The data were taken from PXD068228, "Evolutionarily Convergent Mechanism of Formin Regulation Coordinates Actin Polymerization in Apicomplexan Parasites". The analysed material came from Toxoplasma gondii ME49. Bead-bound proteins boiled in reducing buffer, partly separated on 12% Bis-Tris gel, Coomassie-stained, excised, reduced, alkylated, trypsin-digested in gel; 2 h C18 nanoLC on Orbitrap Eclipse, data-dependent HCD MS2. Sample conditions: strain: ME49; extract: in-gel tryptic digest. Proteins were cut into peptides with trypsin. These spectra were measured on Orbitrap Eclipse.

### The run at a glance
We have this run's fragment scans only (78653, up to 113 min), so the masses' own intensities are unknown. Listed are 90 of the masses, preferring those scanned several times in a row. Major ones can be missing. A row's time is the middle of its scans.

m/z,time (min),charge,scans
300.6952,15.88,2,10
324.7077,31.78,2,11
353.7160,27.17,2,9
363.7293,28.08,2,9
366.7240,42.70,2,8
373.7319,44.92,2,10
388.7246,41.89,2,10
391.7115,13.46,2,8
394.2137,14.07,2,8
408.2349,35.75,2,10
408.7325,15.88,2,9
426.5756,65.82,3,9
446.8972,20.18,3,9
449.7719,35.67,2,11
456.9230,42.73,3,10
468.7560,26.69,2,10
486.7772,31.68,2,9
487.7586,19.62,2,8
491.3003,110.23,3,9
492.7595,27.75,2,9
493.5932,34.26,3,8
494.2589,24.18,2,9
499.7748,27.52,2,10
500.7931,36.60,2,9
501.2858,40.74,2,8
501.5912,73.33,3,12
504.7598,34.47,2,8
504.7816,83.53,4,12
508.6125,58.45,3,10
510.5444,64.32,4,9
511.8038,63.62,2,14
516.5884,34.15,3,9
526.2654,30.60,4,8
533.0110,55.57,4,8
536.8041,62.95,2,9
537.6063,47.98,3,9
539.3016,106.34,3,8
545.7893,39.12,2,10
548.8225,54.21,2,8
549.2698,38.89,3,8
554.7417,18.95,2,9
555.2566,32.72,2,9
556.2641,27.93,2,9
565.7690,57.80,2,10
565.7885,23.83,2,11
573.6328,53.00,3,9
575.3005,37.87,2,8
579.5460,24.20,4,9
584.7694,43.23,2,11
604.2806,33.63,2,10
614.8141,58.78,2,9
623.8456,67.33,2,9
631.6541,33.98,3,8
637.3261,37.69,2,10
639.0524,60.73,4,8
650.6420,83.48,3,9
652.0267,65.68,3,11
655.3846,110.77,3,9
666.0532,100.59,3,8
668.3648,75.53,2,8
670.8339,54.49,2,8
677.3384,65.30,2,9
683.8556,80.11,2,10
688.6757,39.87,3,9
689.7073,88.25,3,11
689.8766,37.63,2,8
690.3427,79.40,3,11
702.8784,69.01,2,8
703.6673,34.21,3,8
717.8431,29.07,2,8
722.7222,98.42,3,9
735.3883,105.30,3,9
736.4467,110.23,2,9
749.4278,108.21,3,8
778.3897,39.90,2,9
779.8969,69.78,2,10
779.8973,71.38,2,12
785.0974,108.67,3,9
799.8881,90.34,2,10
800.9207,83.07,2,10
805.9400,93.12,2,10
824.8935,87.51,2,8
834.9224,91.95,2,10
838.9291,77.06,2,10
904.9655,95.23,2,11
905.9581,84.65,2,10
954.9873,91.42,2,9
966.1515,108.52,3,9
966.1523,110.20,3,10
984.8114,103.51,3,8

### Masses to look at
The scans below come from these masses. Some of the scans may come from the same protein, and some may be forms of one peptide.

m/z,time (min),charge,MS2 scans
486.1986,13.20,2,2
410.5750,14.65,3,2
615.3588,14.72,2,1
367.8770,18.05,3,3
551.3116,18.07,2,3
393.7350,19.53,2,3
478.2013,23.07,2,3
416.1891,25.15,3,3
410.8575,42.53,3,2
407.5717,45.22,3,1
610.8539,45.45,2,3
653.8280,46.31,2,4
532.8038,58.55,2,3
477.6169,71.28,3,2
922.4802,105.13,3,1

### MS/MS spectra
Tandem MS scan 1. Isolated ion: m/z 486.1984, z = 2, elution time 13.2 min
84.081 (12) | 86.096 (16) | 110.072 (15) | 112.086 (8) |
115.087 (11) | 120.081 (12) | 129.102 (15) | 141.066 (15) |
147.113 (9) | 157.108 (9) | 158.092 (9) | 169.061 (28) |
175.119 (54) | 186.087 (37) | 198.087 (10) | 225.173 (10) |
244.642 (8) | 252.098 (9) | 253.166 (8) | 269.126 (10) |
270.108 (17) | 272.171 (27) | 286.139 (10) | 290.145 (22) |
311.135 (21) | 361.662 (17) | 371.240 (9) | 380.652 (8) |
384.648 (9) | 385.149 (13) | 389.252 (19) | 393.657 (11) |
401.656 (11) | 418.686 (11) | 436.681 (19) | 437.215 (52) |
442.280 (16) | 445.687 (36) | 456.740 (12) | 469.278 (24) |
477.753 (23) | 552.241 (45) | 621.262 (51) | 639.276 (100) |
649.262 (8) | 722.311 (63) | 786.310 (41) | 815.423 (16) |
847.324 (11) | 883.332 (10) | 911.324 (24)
Best hit: ANM(ox)SDFDR 99%
Fragment matches: 112.086 [imm. R-NH3] | 120.081 [imm. F] | 157.108 [y1-H2O] | 158.092 [a2] | 169.061 [b2-NH3] | 175.119 [y1] | 186.087 [b2] | 269.126 [b3-CH4SO] | 290.145 [y2] | 311.135 [y5-H2O++] | 361.662 [y6-CH4SO++] | 384.648 [y6-H2O++] | 385.149 [y6-NH3++] | 393.657 [y6++] | 437.215 [y3] | 552.241 [y4] | 621.262 [y5-H2O] | 639.276 [y5] | 722.311 [y6-CH4SO] | 786.310 [y6] | 883.332 [y7-NH3]

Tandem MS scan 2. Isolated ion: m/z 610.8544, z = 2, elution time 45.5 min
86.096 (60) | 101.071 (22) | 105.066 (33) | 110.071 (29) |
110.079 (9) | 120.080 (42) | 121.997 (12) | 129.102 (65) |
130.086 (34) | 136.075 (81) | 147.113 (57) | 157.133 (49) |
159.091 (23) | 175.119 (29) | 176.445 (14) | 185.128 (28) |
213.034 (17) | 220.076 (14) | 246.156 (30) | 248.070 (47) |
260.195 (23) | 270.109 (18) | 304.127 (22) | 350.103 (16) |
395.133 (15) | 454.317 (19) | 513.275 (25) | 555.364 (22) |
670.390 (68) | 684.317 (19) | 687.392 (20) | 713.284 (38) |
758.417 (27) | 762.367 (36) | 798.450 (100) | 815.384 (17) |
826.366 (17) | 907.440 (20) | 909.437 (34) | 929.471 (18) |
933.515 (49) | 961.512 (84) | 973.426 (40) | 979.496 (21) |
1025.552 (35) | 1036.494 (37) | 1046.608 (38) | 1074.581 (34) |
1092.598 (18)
Best hit: RIALTDQYLK 99%
Fragment matches: 86.096 [imm. L/I] | 101.071 [imm. Q] | 129.102 [y1-H2O] | 130.086 [y1-NH3] | 136.075 [imm. Y] | 147.113 [y1] | 157.133 [internal IA-CO] | 185.128 [internal IA] | 260.195 [y2] | 454.317 [b4] | 555.364 [b5] | 670.390 [b6] | 798.450 [b7] | 933.515 [y8-H2O] | 961.512 [b8] | 1046.608 [y9-H2O] | 1074.581 [b9]

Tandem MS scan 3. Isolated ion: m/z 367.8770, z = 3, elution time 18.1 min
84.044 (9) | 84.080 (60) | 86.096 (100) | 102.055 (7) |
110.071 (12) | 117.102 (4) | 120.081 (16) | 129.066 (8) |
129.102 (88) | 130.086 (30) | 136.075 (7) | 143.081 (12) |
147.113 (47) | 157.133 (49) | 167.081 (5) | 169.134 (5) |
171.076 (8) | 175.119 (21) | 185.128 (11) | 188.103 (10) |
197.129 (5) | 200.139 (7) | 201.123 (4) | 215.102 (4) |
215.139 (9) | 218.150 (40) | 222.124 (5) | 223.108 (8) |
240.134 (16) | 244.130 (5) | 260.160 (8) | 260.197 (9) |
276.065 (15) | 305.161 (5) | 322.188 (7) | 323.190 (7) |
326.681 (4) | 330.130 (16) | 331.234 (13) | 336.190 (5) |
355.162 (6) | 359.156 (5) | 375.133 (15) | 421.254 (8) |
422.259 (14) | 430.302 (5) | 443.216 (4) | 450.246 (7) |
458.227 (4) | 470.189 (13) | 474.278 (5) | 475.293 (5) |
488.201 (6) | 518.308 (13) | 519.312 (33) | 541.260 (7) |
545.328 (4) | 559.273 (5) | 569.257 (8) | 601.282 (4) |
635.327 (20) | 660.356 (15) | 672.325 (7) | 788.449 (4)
Best hit: ALEKDDVIAK 99%
Fragment matches: 84.044 [imm. E-H2O] | 84.080 [imm. K-NH3] | 86.096 [imm. L/I] | 102.055 [imm. E] | 129.102 [y1-H2O] | 130.086 [y1-NH3] | 147.113 [y1] | 157.133 [a2] | 185.128 [b2] | 200.139 [y2-H2O] | 201.123 [y2-NH3] | 218.150 [y2] | 330.130 [internal DDV] | 331.234 [y3] | 359.156 [internal KDD] | 430.302 [y4] | 443.216 [internal DDVI] | 450.246 [y8-H2O++] | 458.227 [internal KDDV] | 488.201 [internal EKDD] | 545.328 [y5] | 660.356 [y6] | 672.325 [b6] | 788.449 [y7]

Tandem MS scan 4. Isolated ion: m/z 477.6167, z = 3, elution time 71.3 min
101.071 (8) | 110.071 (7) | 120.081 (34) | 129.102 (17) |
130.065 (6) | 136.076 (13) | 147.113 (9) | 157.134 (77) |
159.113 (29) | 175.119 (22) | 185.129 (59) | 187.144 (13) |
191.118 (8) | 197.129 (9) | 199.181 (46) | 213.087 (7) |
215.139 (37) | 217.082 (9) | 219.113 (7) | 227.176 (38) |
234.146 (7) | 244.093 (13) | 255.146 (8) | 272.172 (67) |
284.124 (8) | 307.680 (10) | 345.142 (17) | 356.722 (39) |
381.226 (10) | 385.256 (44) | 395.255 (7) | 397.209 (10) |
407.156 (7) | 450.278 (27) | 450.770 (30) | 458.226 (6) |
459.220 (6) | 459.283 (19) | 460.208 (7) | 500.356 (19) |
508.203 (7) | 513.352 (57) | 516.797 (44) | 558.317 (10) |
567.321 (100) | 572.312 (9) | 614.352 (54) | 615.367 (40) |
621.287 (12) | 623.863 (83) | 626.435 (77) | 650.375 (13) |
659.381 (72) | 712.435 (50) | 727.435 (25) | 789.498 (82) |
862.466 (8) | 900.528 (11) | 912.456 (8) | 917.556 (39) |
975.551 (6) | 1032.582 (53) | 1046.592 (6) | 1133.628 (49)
Best hit: IALTDQYLKIPR 99%
Fragment matches: 101.071 [imm. Q] | 136.076 [imm. Y] | 157.134 [a2] | 175.119 [y1] | 185.129 [b2] | 187.144 [internal LT-CO] | 197.129 [internal LT-H2O] | 215.139 [internal LT] | 217.082 [internal TD] | 244.093 [internal DQ] | 255.146 [y2-NH3] | 272.172 [y2] | 345.142 [internal TDQ] | 385.256 [y3] | 395.255 [y6++] | 407.156 [internal DQY] | 450.770 [y7-NH3++] | 458.226 [internal LTDQ] | 459.283 [y7++] | 508.203 [internal TDQY] | 513.352 [y4] | 516.797 [y8++] | 558.317 [y9-H2O++] | 567.321 [y9++] | 623.863 [y10++] | 626.435 [y5] | 650.375 [y11-H2O++] | 659.381 [y11++] | 789.498 [y6] | 900.528 [y7-NH3] | 917.556 [y7] | 1032.582 [y8] | 1046.592 [b9] | 1133.628 [y9]

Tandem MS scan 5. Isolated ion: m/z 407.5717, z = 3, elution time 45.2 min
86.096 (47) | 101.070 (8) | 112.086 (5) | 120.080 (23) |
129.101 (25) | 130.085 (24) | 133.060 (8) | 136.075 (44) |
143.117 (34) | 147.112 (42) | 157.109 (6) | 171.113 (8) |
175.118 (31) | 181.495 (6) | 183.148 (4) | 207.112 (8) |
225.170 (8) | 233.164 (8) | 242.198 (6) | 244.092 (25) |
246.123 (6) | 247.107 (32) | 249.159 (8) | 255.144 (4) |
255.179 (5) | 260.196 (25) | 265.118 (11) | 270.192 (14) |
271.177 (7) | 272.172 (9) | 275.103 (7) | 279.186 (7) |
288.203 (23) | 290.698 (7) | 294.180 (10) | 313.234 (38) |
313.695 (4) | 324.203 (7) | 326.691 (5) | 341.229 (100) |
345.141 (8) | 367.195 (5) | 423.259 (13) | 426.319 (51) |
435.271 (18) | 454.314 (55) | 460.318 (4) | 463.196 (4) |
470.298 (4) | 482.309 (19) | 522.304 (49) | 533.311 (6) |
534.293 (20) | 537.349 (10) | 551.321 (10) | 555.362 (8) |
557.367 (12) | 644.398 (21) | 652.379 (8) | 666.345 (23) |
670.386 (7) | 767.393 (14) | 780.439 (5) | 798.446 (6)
Same neutral mass as scan 2, at another charge and at about the same time. Shared peaks include that scan's b4, b5, b6, b7, y1 and y2.
Best hit: RIALTDQYLK 99%
Fragment matches: 86.096 [imm. L/I] | 101.070 [imm. Q] | 112.086 [imm. R-NH3] | 129.101 [y1-H2O] | 130.085 [y1-NH3] | 136.075 [imm. Y] | 147.112 [y1] | 242.198 [a2] | 244.092 [internal DQ] | 260.196 [y2] | 270.192 [b2] | 313.234 [a3] | 324.203 [b3-NH3] | 326.691 [b6-H2O++] | 341.229 [b3] | 345.141 [internal TDQ] | 423.259 [y3] | 426.319 [a4] | 454.314 [b4] | 533.311 [y4-H2O] | 534.293 [y4-NH3] | 537.349 [b5-H2O] | 551.321 [y4] | 555.362 [b5] | 652.379 [b6-H2O] | 666.345 [y5] | 670.386 [b6] | 767.393 [y6] | 780.439 [b7-H2O] | 798.446 [b7]

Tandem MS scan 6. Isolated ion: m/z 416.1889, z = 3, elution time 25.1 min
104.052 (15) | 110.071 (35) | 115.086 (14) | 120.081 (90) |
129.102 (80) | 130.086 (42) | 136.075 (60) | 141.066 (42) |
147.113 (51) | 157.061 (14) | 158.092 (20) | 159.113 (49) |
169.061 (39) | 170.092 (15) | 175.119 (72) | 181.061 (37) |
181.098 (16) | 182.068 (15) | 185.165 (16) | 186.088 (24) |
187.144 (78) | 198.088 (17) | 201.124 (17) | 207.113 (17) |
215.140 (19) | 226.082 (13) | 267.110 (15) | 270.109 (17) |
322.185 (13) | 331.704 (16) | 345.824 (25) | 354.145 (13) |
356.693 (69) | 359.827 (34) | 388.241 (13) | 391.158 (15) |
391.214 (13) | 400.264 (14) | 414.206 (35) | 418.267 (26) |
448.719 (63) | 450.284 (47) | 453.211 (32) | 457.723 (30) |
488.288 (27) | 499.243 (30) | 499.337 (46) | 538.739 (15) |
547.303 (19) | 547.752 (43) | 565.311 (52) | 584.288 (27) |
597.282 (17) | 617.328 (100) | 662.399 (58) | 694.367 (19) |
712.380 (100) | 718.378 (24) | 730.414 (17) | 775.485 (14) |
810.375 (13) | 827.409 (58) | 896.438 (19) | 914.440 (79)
Relative to scan 1, this peptide measures about 275.16 Da heavier. The peaks in common include that scan's b2. Shifted by that mass: scan 1's y1 to 450.284 (y3 here), y2 to 565.311 (y4 here), y3 to 712.380 (y5 here), y4 to 827.409 (y6 here), y5 to 914.440 (y7 here).
Best hit: ANM(ox)SDFDRFK 99%
Fragment matches: 104.052 [imm. M] | 120.081 [imm. F] | 129.102 [y1-H2O] | 130.086 [y1-NH3] | 147.113 [y1] | 158.092 [a2] | 169.061 [b2-NH3] | 186.088 [b2] | 356.693 [y5++] | 414.206 [y6++] | 448.719 [y7-H2O++] | 450.284 [y3] | 457.723 [y7++] | 547.303 [y4-H2O] | 565.311 [y4] | 694.367 [y5-H2O] | 712.380 [y5] | 810.375 [y6-NH3] | 827.409 [y6] | 914.440 [y7]

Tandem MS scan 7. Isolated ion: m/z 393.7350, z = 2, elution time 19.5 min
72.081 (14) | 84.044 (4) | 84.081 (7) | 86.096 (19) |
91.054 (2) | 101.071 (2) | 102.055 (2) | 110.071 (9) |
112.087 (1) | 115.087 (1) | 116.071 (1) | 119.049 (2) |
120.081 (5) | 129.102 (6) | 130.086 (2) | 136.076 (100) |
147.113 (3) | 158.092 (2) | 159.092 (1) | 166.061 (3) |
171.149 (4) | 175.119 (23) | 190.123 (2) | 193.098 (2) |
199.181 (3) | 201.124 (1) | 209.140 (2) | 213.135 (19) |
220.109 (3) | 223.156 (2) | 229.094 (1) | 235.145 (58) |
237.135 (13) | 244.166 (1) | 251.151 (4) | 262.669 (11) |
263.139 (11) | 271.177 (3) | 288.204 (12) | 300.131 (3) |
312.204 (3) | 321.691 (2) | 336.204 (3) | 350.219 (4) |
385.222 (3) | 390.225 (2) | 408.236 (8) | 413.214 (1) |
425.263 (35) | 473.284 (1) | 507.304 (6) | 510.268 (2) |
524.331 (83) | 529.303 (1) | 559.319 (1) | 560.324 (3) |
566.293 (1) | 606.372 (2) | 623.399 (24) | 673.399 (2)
Best hit: no reliable match

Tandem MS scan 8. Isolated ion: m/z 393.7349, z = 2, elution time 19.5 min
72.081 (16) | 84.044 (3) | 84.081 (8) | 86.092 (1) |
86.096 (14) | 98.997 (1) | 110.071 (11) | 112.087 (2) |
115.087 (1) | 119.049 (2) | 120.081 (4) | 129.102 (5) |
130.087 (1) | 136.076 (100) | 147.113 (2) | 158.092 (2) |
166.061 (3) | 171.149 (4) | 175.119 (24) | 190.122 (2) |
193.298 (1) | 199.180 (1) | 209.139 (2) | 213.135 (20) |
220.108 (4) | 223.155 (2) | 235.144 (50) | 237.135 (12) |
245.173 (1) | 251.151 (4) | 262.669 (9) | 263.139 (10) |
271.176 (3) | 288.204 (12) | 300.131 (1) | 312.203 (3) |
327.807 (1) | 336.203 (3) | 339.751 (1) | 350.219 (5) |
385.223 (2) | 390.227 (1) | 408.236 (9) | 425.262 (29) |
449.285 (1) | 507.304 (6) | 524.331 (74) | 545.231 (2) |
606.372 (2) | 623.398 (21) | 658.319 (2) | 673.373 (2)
Best hit: no confident match

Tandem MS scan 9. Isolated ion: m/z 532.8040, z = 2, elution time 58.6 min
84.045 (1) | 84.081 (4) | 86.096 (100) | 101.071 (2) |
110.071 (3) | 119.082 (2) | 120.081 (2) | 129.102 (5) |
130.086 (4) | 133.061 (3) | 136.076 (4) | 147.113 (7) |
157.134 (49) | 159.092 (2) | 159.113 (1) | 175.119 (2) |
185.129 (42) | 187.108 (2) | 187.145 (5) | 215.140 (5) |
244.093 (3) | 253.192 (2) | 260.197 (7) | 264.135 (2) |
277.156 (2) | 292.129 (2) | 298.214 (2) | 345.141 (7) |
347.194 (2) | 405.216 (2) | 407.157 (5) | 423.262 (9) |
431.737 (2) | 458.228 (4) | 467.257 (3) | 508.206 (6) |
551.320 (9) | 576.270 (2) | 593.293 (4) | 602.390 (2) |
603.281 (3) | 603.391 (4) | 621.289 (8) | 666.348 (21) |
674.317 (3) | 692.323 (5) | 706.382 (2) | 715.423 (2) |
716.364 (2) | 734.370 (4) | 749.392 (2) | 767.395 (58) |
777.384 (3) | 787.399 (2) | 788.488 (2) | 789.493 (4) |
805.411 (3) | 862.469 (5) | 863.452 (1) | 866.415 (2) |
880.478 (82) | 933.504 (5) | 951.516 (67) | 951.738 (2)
Compared with scan 5, this peptide measures about 156.10 Da lighter. The peaks in common include that scan's y1, y2, y3, y4, y5 and y6. Moved by the same mass: scan 5's b3 to 185.129 (b2 here), b4 to 298.214 (b3 here).
Best hit: IALTDQYLK 99%
Fragment matches: 84.045 [imm. Q-NH3] | 84.081 [imm. K-NH3] | 86.096 [imm. L/I] | 101.071 [imm. Q] | 129.102 [y1-H2O] | 130.086 [y1-NH3] | 136.076 [imm. Y] | 147.113 [y1] | 157.134 [a2] | 185.129 [b2] | 187.145 [internal LT-CO] | 215.140 [internal LT] | 244.093 [internal DQ] | 260.197 [y2] | 264.135 [internal QY-CO] | 277.156 [internal YL] | 292.129 [internal QY] | 298.214 [b3] | 345.141 [internal TDQ] | 405.216 [internal QYL] | 407.157 [internal DQY] | 423.262 [y3] | 431.737 [y7-H2O++] | 458.228 [internal LTDQ] | 467.257 [y8-H2O++] | 508.206 [internal TDQY] | 551.320 [y4] | 666.348 [y5] | 767.395 [y6] | 787.399 [b7-H2O] | 805.411 [b7] | 862.469 [y7-H2O] | 863.452 [y7-NH3] | 880.478 [y7] | 933.504 [y8-H2O] | 951.516 [y8]

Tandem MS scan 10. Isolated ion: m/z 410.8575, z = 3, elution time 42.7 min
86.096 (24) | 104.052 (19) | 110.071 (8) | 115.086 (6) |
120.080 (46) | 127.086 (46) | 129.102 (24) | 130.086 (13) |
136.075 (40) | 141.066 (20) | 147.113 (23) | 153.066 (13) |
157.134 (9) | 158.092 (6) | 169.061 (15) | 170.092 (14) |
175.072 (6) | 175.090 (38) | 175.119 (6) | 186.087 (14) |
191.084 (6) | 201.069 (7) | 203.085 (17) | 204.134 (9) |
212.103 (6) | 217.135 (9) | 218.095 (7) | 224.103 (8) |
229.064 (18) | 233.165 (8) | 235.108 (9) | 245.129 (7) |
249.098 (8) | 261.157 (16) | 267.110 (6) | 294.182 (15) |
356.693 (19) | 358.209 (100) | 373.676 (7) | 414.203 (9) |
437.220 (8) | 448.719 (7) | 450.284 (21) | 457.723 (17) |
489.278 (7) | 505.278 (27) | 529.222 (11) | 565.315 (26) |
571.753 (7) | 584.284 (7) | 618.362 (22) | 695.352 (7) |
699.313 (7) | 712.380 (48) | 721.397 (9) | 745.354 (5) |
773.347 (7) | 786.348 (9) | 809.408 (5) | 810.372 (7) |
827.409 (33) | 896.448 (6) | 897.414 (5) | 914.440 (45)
Against scan 6, this peptide measures about 15.99 Da lighter. Recurring here: that scan's y3, y4, y5, y5++, y6, y6++, y7 and y7++.
Best hit: ANMSDFDRFK 99%
Fragment matches: 104.052 [imm. M] | 120.080 [imm. F] | 129.102 [y1-H2O] | 130.086 [y1-NH3] | 147.113 [y1] | 158.092 [a2] | 169.061 [b2-NH3] | 186.087 [b2] | 217.135 [y3-NH3++] | 294.182 [y2] | 356.693 [y5++] | 414.203 [y6++] | 448.719 [y7-H2O++] | 450.284 [y3] | 457.723 [y7++] | 565.315 [y4] | 571.753 [y9-NH3++] | 695.352 [y5-NH3] | 712.380 [y5] | 810.372 [y6-NH3] | 827.409 [y6] | 897.414 [y7-NH3] | 914.440 [y7]
Probably co-isolated: AMLFPGGK [z=2] - 203.085 [b2] | 204.134 [y2] | 261.157 [y3] | 358.209 [y4] | 505.278 [y5] | 618.362 [y6]

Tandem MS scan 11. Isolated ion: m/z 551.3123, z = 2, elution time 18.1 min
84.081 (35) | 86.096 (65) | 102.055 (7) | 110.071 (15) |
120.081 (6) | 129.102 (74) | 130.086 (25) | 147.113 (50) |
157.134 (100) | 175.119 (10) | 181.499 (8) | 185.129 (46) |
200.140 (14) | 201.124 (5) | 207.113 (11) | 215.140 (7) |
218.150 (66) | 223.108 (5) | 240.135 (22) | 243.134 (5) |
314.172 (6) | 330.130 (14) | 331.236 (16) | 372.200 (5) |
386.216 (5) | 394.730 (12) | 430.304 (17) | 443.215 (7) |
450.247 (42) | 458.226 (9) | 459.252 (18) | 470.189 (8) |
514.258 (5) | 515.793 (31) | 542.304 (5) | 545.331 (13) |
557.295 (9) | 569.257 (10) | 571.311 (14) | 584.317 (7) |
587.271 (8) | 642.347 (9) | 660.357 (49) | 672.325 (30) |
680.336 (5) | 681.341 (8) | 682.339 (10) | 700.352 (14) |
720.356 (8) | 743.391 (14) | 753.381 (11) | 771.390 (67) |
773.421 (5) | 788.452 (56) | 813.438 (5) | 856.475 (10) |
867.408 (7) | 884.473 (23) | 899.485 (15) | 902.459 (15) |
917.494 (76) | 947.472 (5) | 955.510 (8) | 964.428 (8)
The same neutral mass as scan 3, in a different charge state and at about the same time. Recurring here: that scan's b6, y1, y2, y3, y4, y5, y6 and y7.
Best hit: ALEKDDVIAK 99%
Fragment matches: 84.081 [imm. K-NH3] | 86.096 [imm. L/I] | 102.055 [imm. E] | 129.102 [y1-H2O] | 130.086 [y1-NH3] | 147.113 [y1] | 157.134 [a2] | 185.129 [b2] | 200.140 [y2-H2O] | 201.124 [y2-NH3] | 215.140 [internal LE-CO] | 218.150 [y2] | 243.134 [internal LE] | 314.172 [b3] | 330.130 [internal DDV] | 331.236 [y3] | 386.216 [y7-NH3++] | 394.730 [y7++] | 430.304 [y4] | 443.215 [internal DDVI] | 450.247 [y8-H2O++] | 458.226 [internal KDDV] | 459.252 [y8++] | 515.793 [y9++] | 542.304 [p-H2O++] | 545.331 [y5] | 557.295 [b5] | 642.347 [y6-H2O] | 660.357 [y6] | 672.325 [b6] | 743.391 [a7] | 753.381 [b7-H2O] | 771.390 [b7] | 788.452 [y7] | 856.475 [a8] | 884.473 [b8] | 899.485 [y8-H2O] | 917.494 [y8] | 955.510 [b9]

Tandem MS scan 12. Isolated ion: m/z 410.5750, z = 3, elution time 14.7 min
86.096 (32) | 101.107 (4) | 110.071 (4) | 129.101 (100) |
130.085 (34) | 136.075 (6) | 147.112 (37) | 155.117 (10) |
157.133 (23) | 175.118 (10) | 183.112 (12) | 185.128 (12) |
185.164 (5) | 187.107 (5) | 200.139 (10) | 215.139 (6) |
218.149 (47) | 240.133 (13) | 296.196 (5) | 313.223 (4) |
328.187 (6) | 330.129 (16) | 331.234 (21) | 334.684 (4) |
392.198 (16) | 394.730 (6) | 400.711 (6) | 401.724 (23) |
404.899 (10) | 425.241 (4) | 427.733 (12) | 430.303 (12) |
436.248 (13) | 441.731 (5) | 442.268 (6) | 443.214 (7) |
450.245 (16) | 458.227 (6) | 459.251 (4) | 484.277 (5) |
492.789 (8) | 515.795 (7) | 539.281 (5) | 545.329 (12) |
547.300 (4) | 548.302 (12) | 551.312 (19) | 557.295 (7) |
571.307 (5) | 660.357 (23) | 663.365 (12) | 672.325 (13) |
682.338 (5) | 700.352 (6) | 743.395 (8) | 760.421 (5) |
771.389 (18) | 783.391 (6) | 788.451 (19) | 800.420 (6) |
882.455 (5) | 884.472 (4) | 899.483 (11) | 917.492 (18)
Compared with scan 11, the neutral mass is about 128.09 Da heavier. Shared peaks include scan 11's y4, y5, y6, y7, y7++, y8, y8++ and y9++. Shifted by that mass: that scan's b2 to 313.223 (b3 here), b3 to 442.268 (b4 here), b6 to 800.420 (b7 here), b7 to 899.483 (b8 here).
Best hit: KALEKDDVIAK 99%
Fragment matches: 86.096 [imm. L/I] | 101.107 [a1] | 129.101 [y1-H2O] | 130.085 [y1-NH3] | 147.112 [y1] | 157.133 [internal AL-CO] | 183.112 [b2-NH3] | 185.128 [internal AL] | 200.139 [b2] | 218.149 [y2] | 296.196 [b3-NH3] | 313.223 [b3] | 328.187 [internal DVI] | 330.129 [internal DDV] | 331.234 [y3] | 334.684 [b6-NH3++] | 392.198 [b7-NH3++] | 394.730 [y7++] | 400.711 [b7++] | 404.899 [p-NH3+++] | 425.241 [b4-NH3] | 430.303 [y4] | 441.731 [b8-NH3++] | 442.268 [b4] | 443.214 [internal DDVI] | 450.245 [b8++] | 458.227 [internal KDDV] | 459.251 [y8++] | 515.795 [y9++] | 545.329 [y5] | 551.312 [y10++] | 660.357 [y6] | 783.391 [b7-NH3] | 788.451 [y7] | 800.420 [b7] | 882.455 [b8-NH3] | 899.483 [b8] | 917.492 [y8]

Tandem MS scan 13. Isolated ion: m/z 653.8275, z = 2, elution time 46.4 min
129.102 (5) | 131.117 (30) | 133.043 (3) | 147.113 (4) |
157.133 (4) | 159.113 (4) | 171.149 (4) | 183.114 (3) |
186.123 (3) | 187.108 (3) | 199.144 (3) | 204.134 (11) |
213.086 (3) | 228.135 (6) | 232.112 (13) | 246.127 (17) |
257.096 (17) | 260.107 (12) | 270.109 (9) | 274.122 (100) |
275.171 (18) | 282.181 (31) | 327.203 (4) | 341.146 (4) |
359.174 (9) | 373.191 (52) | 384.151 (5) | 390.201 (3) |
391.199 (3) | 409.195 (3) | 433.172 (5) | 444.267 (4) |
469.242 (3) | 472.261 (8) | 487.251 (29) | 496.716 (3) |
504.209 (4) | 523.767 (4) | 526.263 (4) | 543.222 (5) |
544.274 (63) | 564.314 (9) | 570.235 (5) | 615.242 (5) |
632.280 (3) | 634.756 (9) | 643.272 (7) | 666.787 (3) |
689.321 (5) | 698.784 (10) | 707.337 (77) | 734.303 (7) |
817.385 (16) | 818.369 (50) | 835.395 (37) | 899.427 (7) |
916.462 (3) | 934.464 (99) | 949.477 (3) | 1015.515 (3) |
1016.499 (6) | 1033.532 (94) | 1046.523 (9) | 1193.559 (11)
Best hit: LC(cam)VVQYGPDAGK 99%
Fragment matches: 129.102 [y1-H2O] | 133.043 [imm. C(cam)] | 147.113 [y1] | 171.149 [internal VV-CO] | 186.123 [y2-H2O] | 187.108 [y2-NH3] | 199.144 [internal VV] | 204.134 [y2] | 213.086 [internal PD] | 228.135 [internal VQ] | 232.112 [internal C(cam)V-CO] | 246.127 [a2] | 260.107 [internal C(cam)V] | 270.109 [internal GPD] | 274.122 [b2] | 275.171 [y3] | 327.203 [internal VVQ] | 341.146 [internal GPDA] | 359.174 [internal C(cam)VV] | 373.191 [b3] | 390.201 [y4] | 391.199 [internal VQY] | 409.195 [y8-H2O++] | 433.172 [internal YGPD] | 444.267 [a4] | 469.242 [y5-H2O] | 472.261 [b4] | 487.251 [y5] | 526.263 [y6-H2O] | 544.274 [y6] | 689.321 [y7-H2O] | 707.337 [y7] | 817.385 [y8-H2O] | 818.369 [y8-NH3] | 835.395 [y8] | 916.462 [y9-H2O] | 934.464 [y9] | 1015.515 [y10-H2O] | 1016.499 [y10-NH3] | 1033.532 [y10] | 1193.559 [y11]

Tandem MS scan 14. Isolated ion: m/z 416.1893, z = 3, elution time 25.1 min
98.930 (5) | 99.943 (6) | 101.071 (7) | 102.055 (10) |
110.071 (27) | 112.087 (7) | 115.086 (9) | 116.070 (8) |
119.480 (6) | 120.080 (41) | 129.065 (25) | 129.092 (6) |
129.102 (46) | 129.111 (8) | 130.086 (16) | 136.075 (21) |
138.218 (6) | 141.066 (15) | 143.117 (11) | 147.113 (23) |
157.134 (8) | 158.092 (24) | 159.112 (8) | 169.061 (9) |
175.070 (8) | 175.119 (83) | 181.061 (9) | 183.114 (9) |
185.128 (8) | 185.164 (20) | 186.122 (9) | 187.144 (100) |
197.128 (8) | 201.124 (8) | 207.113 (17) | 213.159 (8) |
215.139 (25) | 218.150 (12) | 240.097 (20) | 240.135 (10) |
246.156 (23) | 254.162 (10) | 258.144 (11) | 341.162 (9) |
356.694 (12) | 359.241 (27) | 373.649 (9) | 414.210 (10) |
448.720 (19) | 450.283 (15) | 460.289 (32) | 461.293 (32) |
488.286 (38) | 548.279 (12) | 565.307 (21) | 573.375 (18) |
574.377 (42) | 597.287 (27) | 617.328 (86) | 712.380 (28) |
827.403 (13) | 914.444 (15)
Same precursor as scan 6 and at about the same time. Recurring here: that scan's y1, y3, y4, y5, y5++, y6, y6++ and y7.
Best hit: ANM(ox)SDFDRFK 99%
Fragment matches: 112.087 [imm. R-NH3] | 120.080 [imm. F] | 129.102 [y1-H2O] | 130.086 [y1-NH3] | 147.113 [y1] | 158.092 [a2] | 169.061 [b2-NH3] | 356.694 [y5++] | 414.210 [y6++] | 448.720 [y7-H2O++] | 450.283 [y3] | 548.279 [y4-NH3] | 565.307 [y4] | 712.380 [y5] | 827.403 [y6] | 914.444 [y7]

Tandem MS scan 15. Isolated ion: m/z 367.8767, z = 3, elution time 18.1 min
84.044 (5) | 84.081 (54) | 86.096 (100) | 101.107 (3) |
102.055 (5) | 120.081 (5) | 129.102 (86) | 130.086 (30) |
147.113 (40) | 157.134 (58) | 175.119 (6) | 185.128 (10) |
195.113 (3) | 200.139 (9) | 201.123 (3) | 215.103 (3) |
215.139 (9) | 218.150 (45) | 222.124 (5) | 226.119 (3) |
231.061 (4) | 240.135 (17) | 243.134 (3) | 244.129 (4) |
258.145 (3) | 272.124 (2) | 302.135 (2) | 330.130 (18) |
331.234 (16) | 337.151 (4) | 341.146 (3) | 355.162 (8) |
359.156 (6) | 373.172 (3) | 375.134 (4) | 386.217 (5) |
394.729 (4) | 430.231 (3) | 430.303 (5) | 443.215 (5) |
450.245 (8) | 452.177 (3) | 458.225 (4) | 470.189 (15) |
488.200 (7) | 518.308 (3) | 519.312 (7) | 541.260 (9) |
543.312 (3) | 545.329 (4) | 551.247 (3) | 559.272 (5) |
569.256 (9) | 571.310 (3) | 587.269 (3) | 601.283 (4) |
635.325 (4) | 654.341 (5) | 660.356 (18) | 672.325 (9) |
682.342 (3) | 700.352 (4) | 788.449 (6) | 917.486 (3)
The same precursor as scan 3 and at about the same time. Shared peaks include that scan's b6, y1, y2, y3, y4, y5, y6 and y7.
Best hit: ALEKDDVIAK 99%
Fragment matches: 84.044 [imm. E-H2O] | 84.081 [imm. K-NH3] | 86.096 [imm. L/I] | 101.107 [imm. K] | 102.055 [imm. E] | 129.102 [y1-H2O] | 130.086 [y1-NH3] | 147.113 [y1] | 157.134 [a2] | 185.128 [b2] | 200.139 [y2-H2O] | 201.123 [y2-NH3] | 215.103 [internal DV] | 215.139 [internal LE-CO] | 218.150 [y2] | 231.061 [internal DD] | 240.135 [internal EK-H2O] | 243.134 [internal LE] | 244.129 [internal KD] | 258.145 [internal EK] | 330.130 [internal DDV] | 331.234 [y3] | 355.162 [internal EKD-H2O] | 359.156 [internal KDD] | 373.172 [internal EKD] | 386.217 [y7-NH3++] | 394.729 [y7++] | 430.303 [y4] | 443.215 [internal DDVI] | 450.245 [y8-H2O++] | 458.225 [internal KDDV] | 488.200 [internal EKDD] | 545.329 [y5] | 660.356 [y6] | 672.325 [b6] | 788.449 [y7] | 917.486 [y8]

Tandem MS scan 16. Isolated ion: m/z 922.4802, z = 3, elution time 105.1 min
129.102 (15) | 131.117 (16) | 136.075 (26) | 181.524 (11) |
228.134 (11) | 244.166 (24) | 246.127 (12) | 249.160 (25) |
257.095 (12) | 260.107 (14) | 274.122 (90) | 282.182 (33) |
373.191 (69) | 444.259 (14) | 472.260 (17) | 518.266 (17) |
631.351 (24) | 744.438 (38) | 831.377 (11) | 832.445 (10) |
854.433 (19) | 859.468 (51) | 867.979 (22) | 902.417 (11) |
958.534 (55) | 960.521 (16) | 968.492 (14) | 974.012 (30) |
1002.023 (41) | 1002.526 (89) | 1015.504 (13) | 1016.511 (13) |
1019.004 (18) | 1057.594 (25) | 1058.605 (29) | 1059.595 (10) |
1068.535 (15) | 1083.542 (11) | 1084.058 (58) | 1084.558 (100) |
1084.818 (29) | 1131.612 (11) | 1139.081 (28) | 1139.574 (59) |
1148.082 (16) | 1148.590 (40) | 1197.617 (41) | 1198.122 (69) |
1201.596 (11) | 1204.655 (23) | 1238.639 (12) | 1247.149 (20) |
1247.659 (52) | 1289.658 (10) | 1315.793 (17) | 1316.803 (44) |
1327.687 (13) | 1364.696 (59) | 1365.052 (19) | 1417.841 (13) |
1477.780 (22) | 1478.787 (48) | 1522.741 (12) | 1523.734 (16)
Compared with scan 13, the neutral mass is about 1458.78 Da heavier. Shared peaks include that scan's b2, b3 and b4.
Best hit: LC(cam)VVQYGPDAGKLC(cam)FVVDIINQTR 99%
Fragment matches: 136.075 [imm. Y] | 246.127 [a2] | 274.122 [b2] | 373.191 [b3] | 472.260 [b4] | 518.266 [y4] | 631.351 [y5] | 744.438 [y6] | 859.468 [y7] | 958.534 [y8] | 1002.023 [y18++] | 1002.526 [y18++ iso1] | 1057.594 [y9] | 1058.605 [y9 iso1] | 1083.542 [y19++] | 1139.081 [y20-NH3++] | 1139.574 [y20-NH3++ iso1] | 1204.655 [y10] | 1364.696 [y11] | 1477.780 [y12]

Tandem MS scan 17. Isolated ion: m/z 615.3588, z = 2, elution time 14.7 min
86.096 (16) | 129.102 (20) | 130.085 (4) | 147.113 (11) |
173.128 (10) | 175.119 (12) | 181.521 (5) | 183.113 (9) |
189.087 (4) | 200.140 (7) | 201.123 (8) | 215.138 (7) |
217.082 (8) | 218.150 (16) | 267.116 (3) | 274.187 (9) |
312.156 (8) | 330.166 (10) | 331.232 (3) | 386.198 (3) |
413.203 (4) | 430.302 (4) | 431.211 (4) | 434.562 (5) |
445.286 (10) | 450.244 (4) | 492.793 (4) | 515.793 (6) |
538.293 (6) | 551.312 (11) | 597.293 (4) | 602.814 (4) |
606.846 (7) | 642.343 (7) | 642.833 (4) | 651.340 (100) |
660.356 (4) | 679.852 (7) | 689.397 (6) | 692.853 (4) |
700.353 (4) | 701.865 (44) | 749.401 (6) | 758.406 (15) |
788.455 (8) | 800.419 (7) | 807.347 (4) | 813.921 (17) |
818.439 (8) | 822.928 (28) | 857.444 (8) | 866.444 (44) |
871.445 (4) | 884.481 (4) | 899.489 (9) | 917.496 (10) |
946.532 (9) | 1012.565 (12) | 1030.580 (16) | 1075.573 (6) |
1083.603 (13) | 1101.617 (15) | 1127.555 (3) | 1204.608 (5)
The same neutral mass as scan 12, in a different charge state and at about the same time. Shared peaks include that scan's y2, y3, y4, y6, y7, y8, y9++ and y10++.
Best hit: KALEKDDVIAK 99%
Fragment matches: 86.096 [imm. L/I] | 129.102 [y1-H2O] | 130.085 [y1-NH3] | 147.113 [y1] | 183.113 [b2-NH3] | 200.140 [b2] | 201.123 [y2-NH3] | 218.150 [y2] | 331.232 [y3] | 430.302 [y4] | 450.244 [b8++] | 515.793 [y9++] | 551.312 [y10++] | 606.846 [p-NH3++] | 642.343 [y6-H2O] | 660.356 [y6] | 788.455 [y7] | 800.419 [b7] | 899.489 [b8] | 917.496 [y8] | 1012.565 [b9] | 1030.580 [y9] | 1083.603 [b10] | 1101.617 [y10]

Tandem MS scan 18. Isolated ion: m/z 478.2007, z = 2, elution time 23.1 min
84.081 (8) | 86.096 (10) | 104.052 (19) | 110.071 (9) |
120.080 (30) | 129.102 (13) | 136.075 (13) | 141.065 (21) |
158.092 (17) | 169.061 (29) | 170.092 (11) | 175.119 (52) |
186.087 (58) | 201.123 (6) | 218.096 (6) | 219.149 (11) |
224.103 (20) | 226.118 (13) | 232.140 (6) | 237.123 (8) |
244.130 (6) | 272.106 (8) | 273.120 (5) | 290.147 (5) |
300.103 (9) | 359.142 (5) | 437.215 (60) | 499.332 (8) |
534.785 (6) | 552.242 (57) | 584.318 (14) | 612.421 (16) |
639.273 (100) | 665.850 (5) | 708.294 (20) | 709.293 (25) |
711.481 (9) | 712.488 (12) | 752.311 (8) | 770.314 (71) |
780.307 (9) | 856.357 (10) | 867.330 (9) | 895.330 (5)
Relative to scan 1, this peptide measures about 16.00 Da lighter. Recurring here: scan 1's b2, y1, y2, y3, y4 and y5. Moved by the same mass: that scan's y6 to 770.314.
Best hit: ANMSDFDR 99%
Fragment matches: 104.052 [imm. M] | 120.080 [imm. F] | 158.092 [a2] | 169.061 [b2-NH3] | 175.119 [y1] | 186.087 [b2] | 273.120 [y2-NH3] | 290.147 [y2] | 300.103 [b3-NH3] | 437.215 [y3] | 552.242 [y4] | 639.273 [y5] | 752.311 [y6-H2O] | 770.314 [y6] | 867.330 [y7-NH3]

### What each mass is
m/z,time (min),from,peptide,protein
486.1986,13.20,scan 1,ANM(ox)SDFDR,RPL14
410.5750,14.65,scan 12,KALEKDDVIAK,RPL14
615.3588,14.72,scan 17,KALEKDDVIAK,RPL14
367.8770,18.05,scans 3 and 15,ALEKDDVIAK,RPL14
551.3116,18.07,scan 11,ALEKDDVIAK,RPL14
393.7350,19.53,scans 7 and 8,unassigned,-
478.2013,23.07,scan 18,ANMSDFDR,RPL14
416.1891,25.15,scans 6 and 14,ANM(ox)SDFDRFK,RPL14
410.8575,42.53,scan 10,ANMSDFDRFK,RPL14
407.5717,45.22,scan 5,RIALTDQYLK,RPL14
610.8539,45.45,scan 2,RIALTDQYLK,RPL14
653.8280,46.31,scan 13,LC(cam)VVQYGPDAGK,RPL14
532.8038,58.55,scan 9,IALTDQYLK,RPL14
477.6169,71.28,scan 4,IALTDQYLKIPR,RPL14
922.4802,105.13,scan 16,LC(cam)VVQYGPDAGKLC(cam)FVVDIINQTR,RPL14

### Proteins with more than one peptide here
- Scans 1, 2, 3, 4, 5, 6, 9, 10, 11, 12, 13, 14, 15, 16, 17 and 18: 9 peptides of Ribosomal protein RPL14 (RPL14, A0A125YYV8). These scans cover residues 13-36, 79-91, 100-110 and 127-136 of its 157 residues.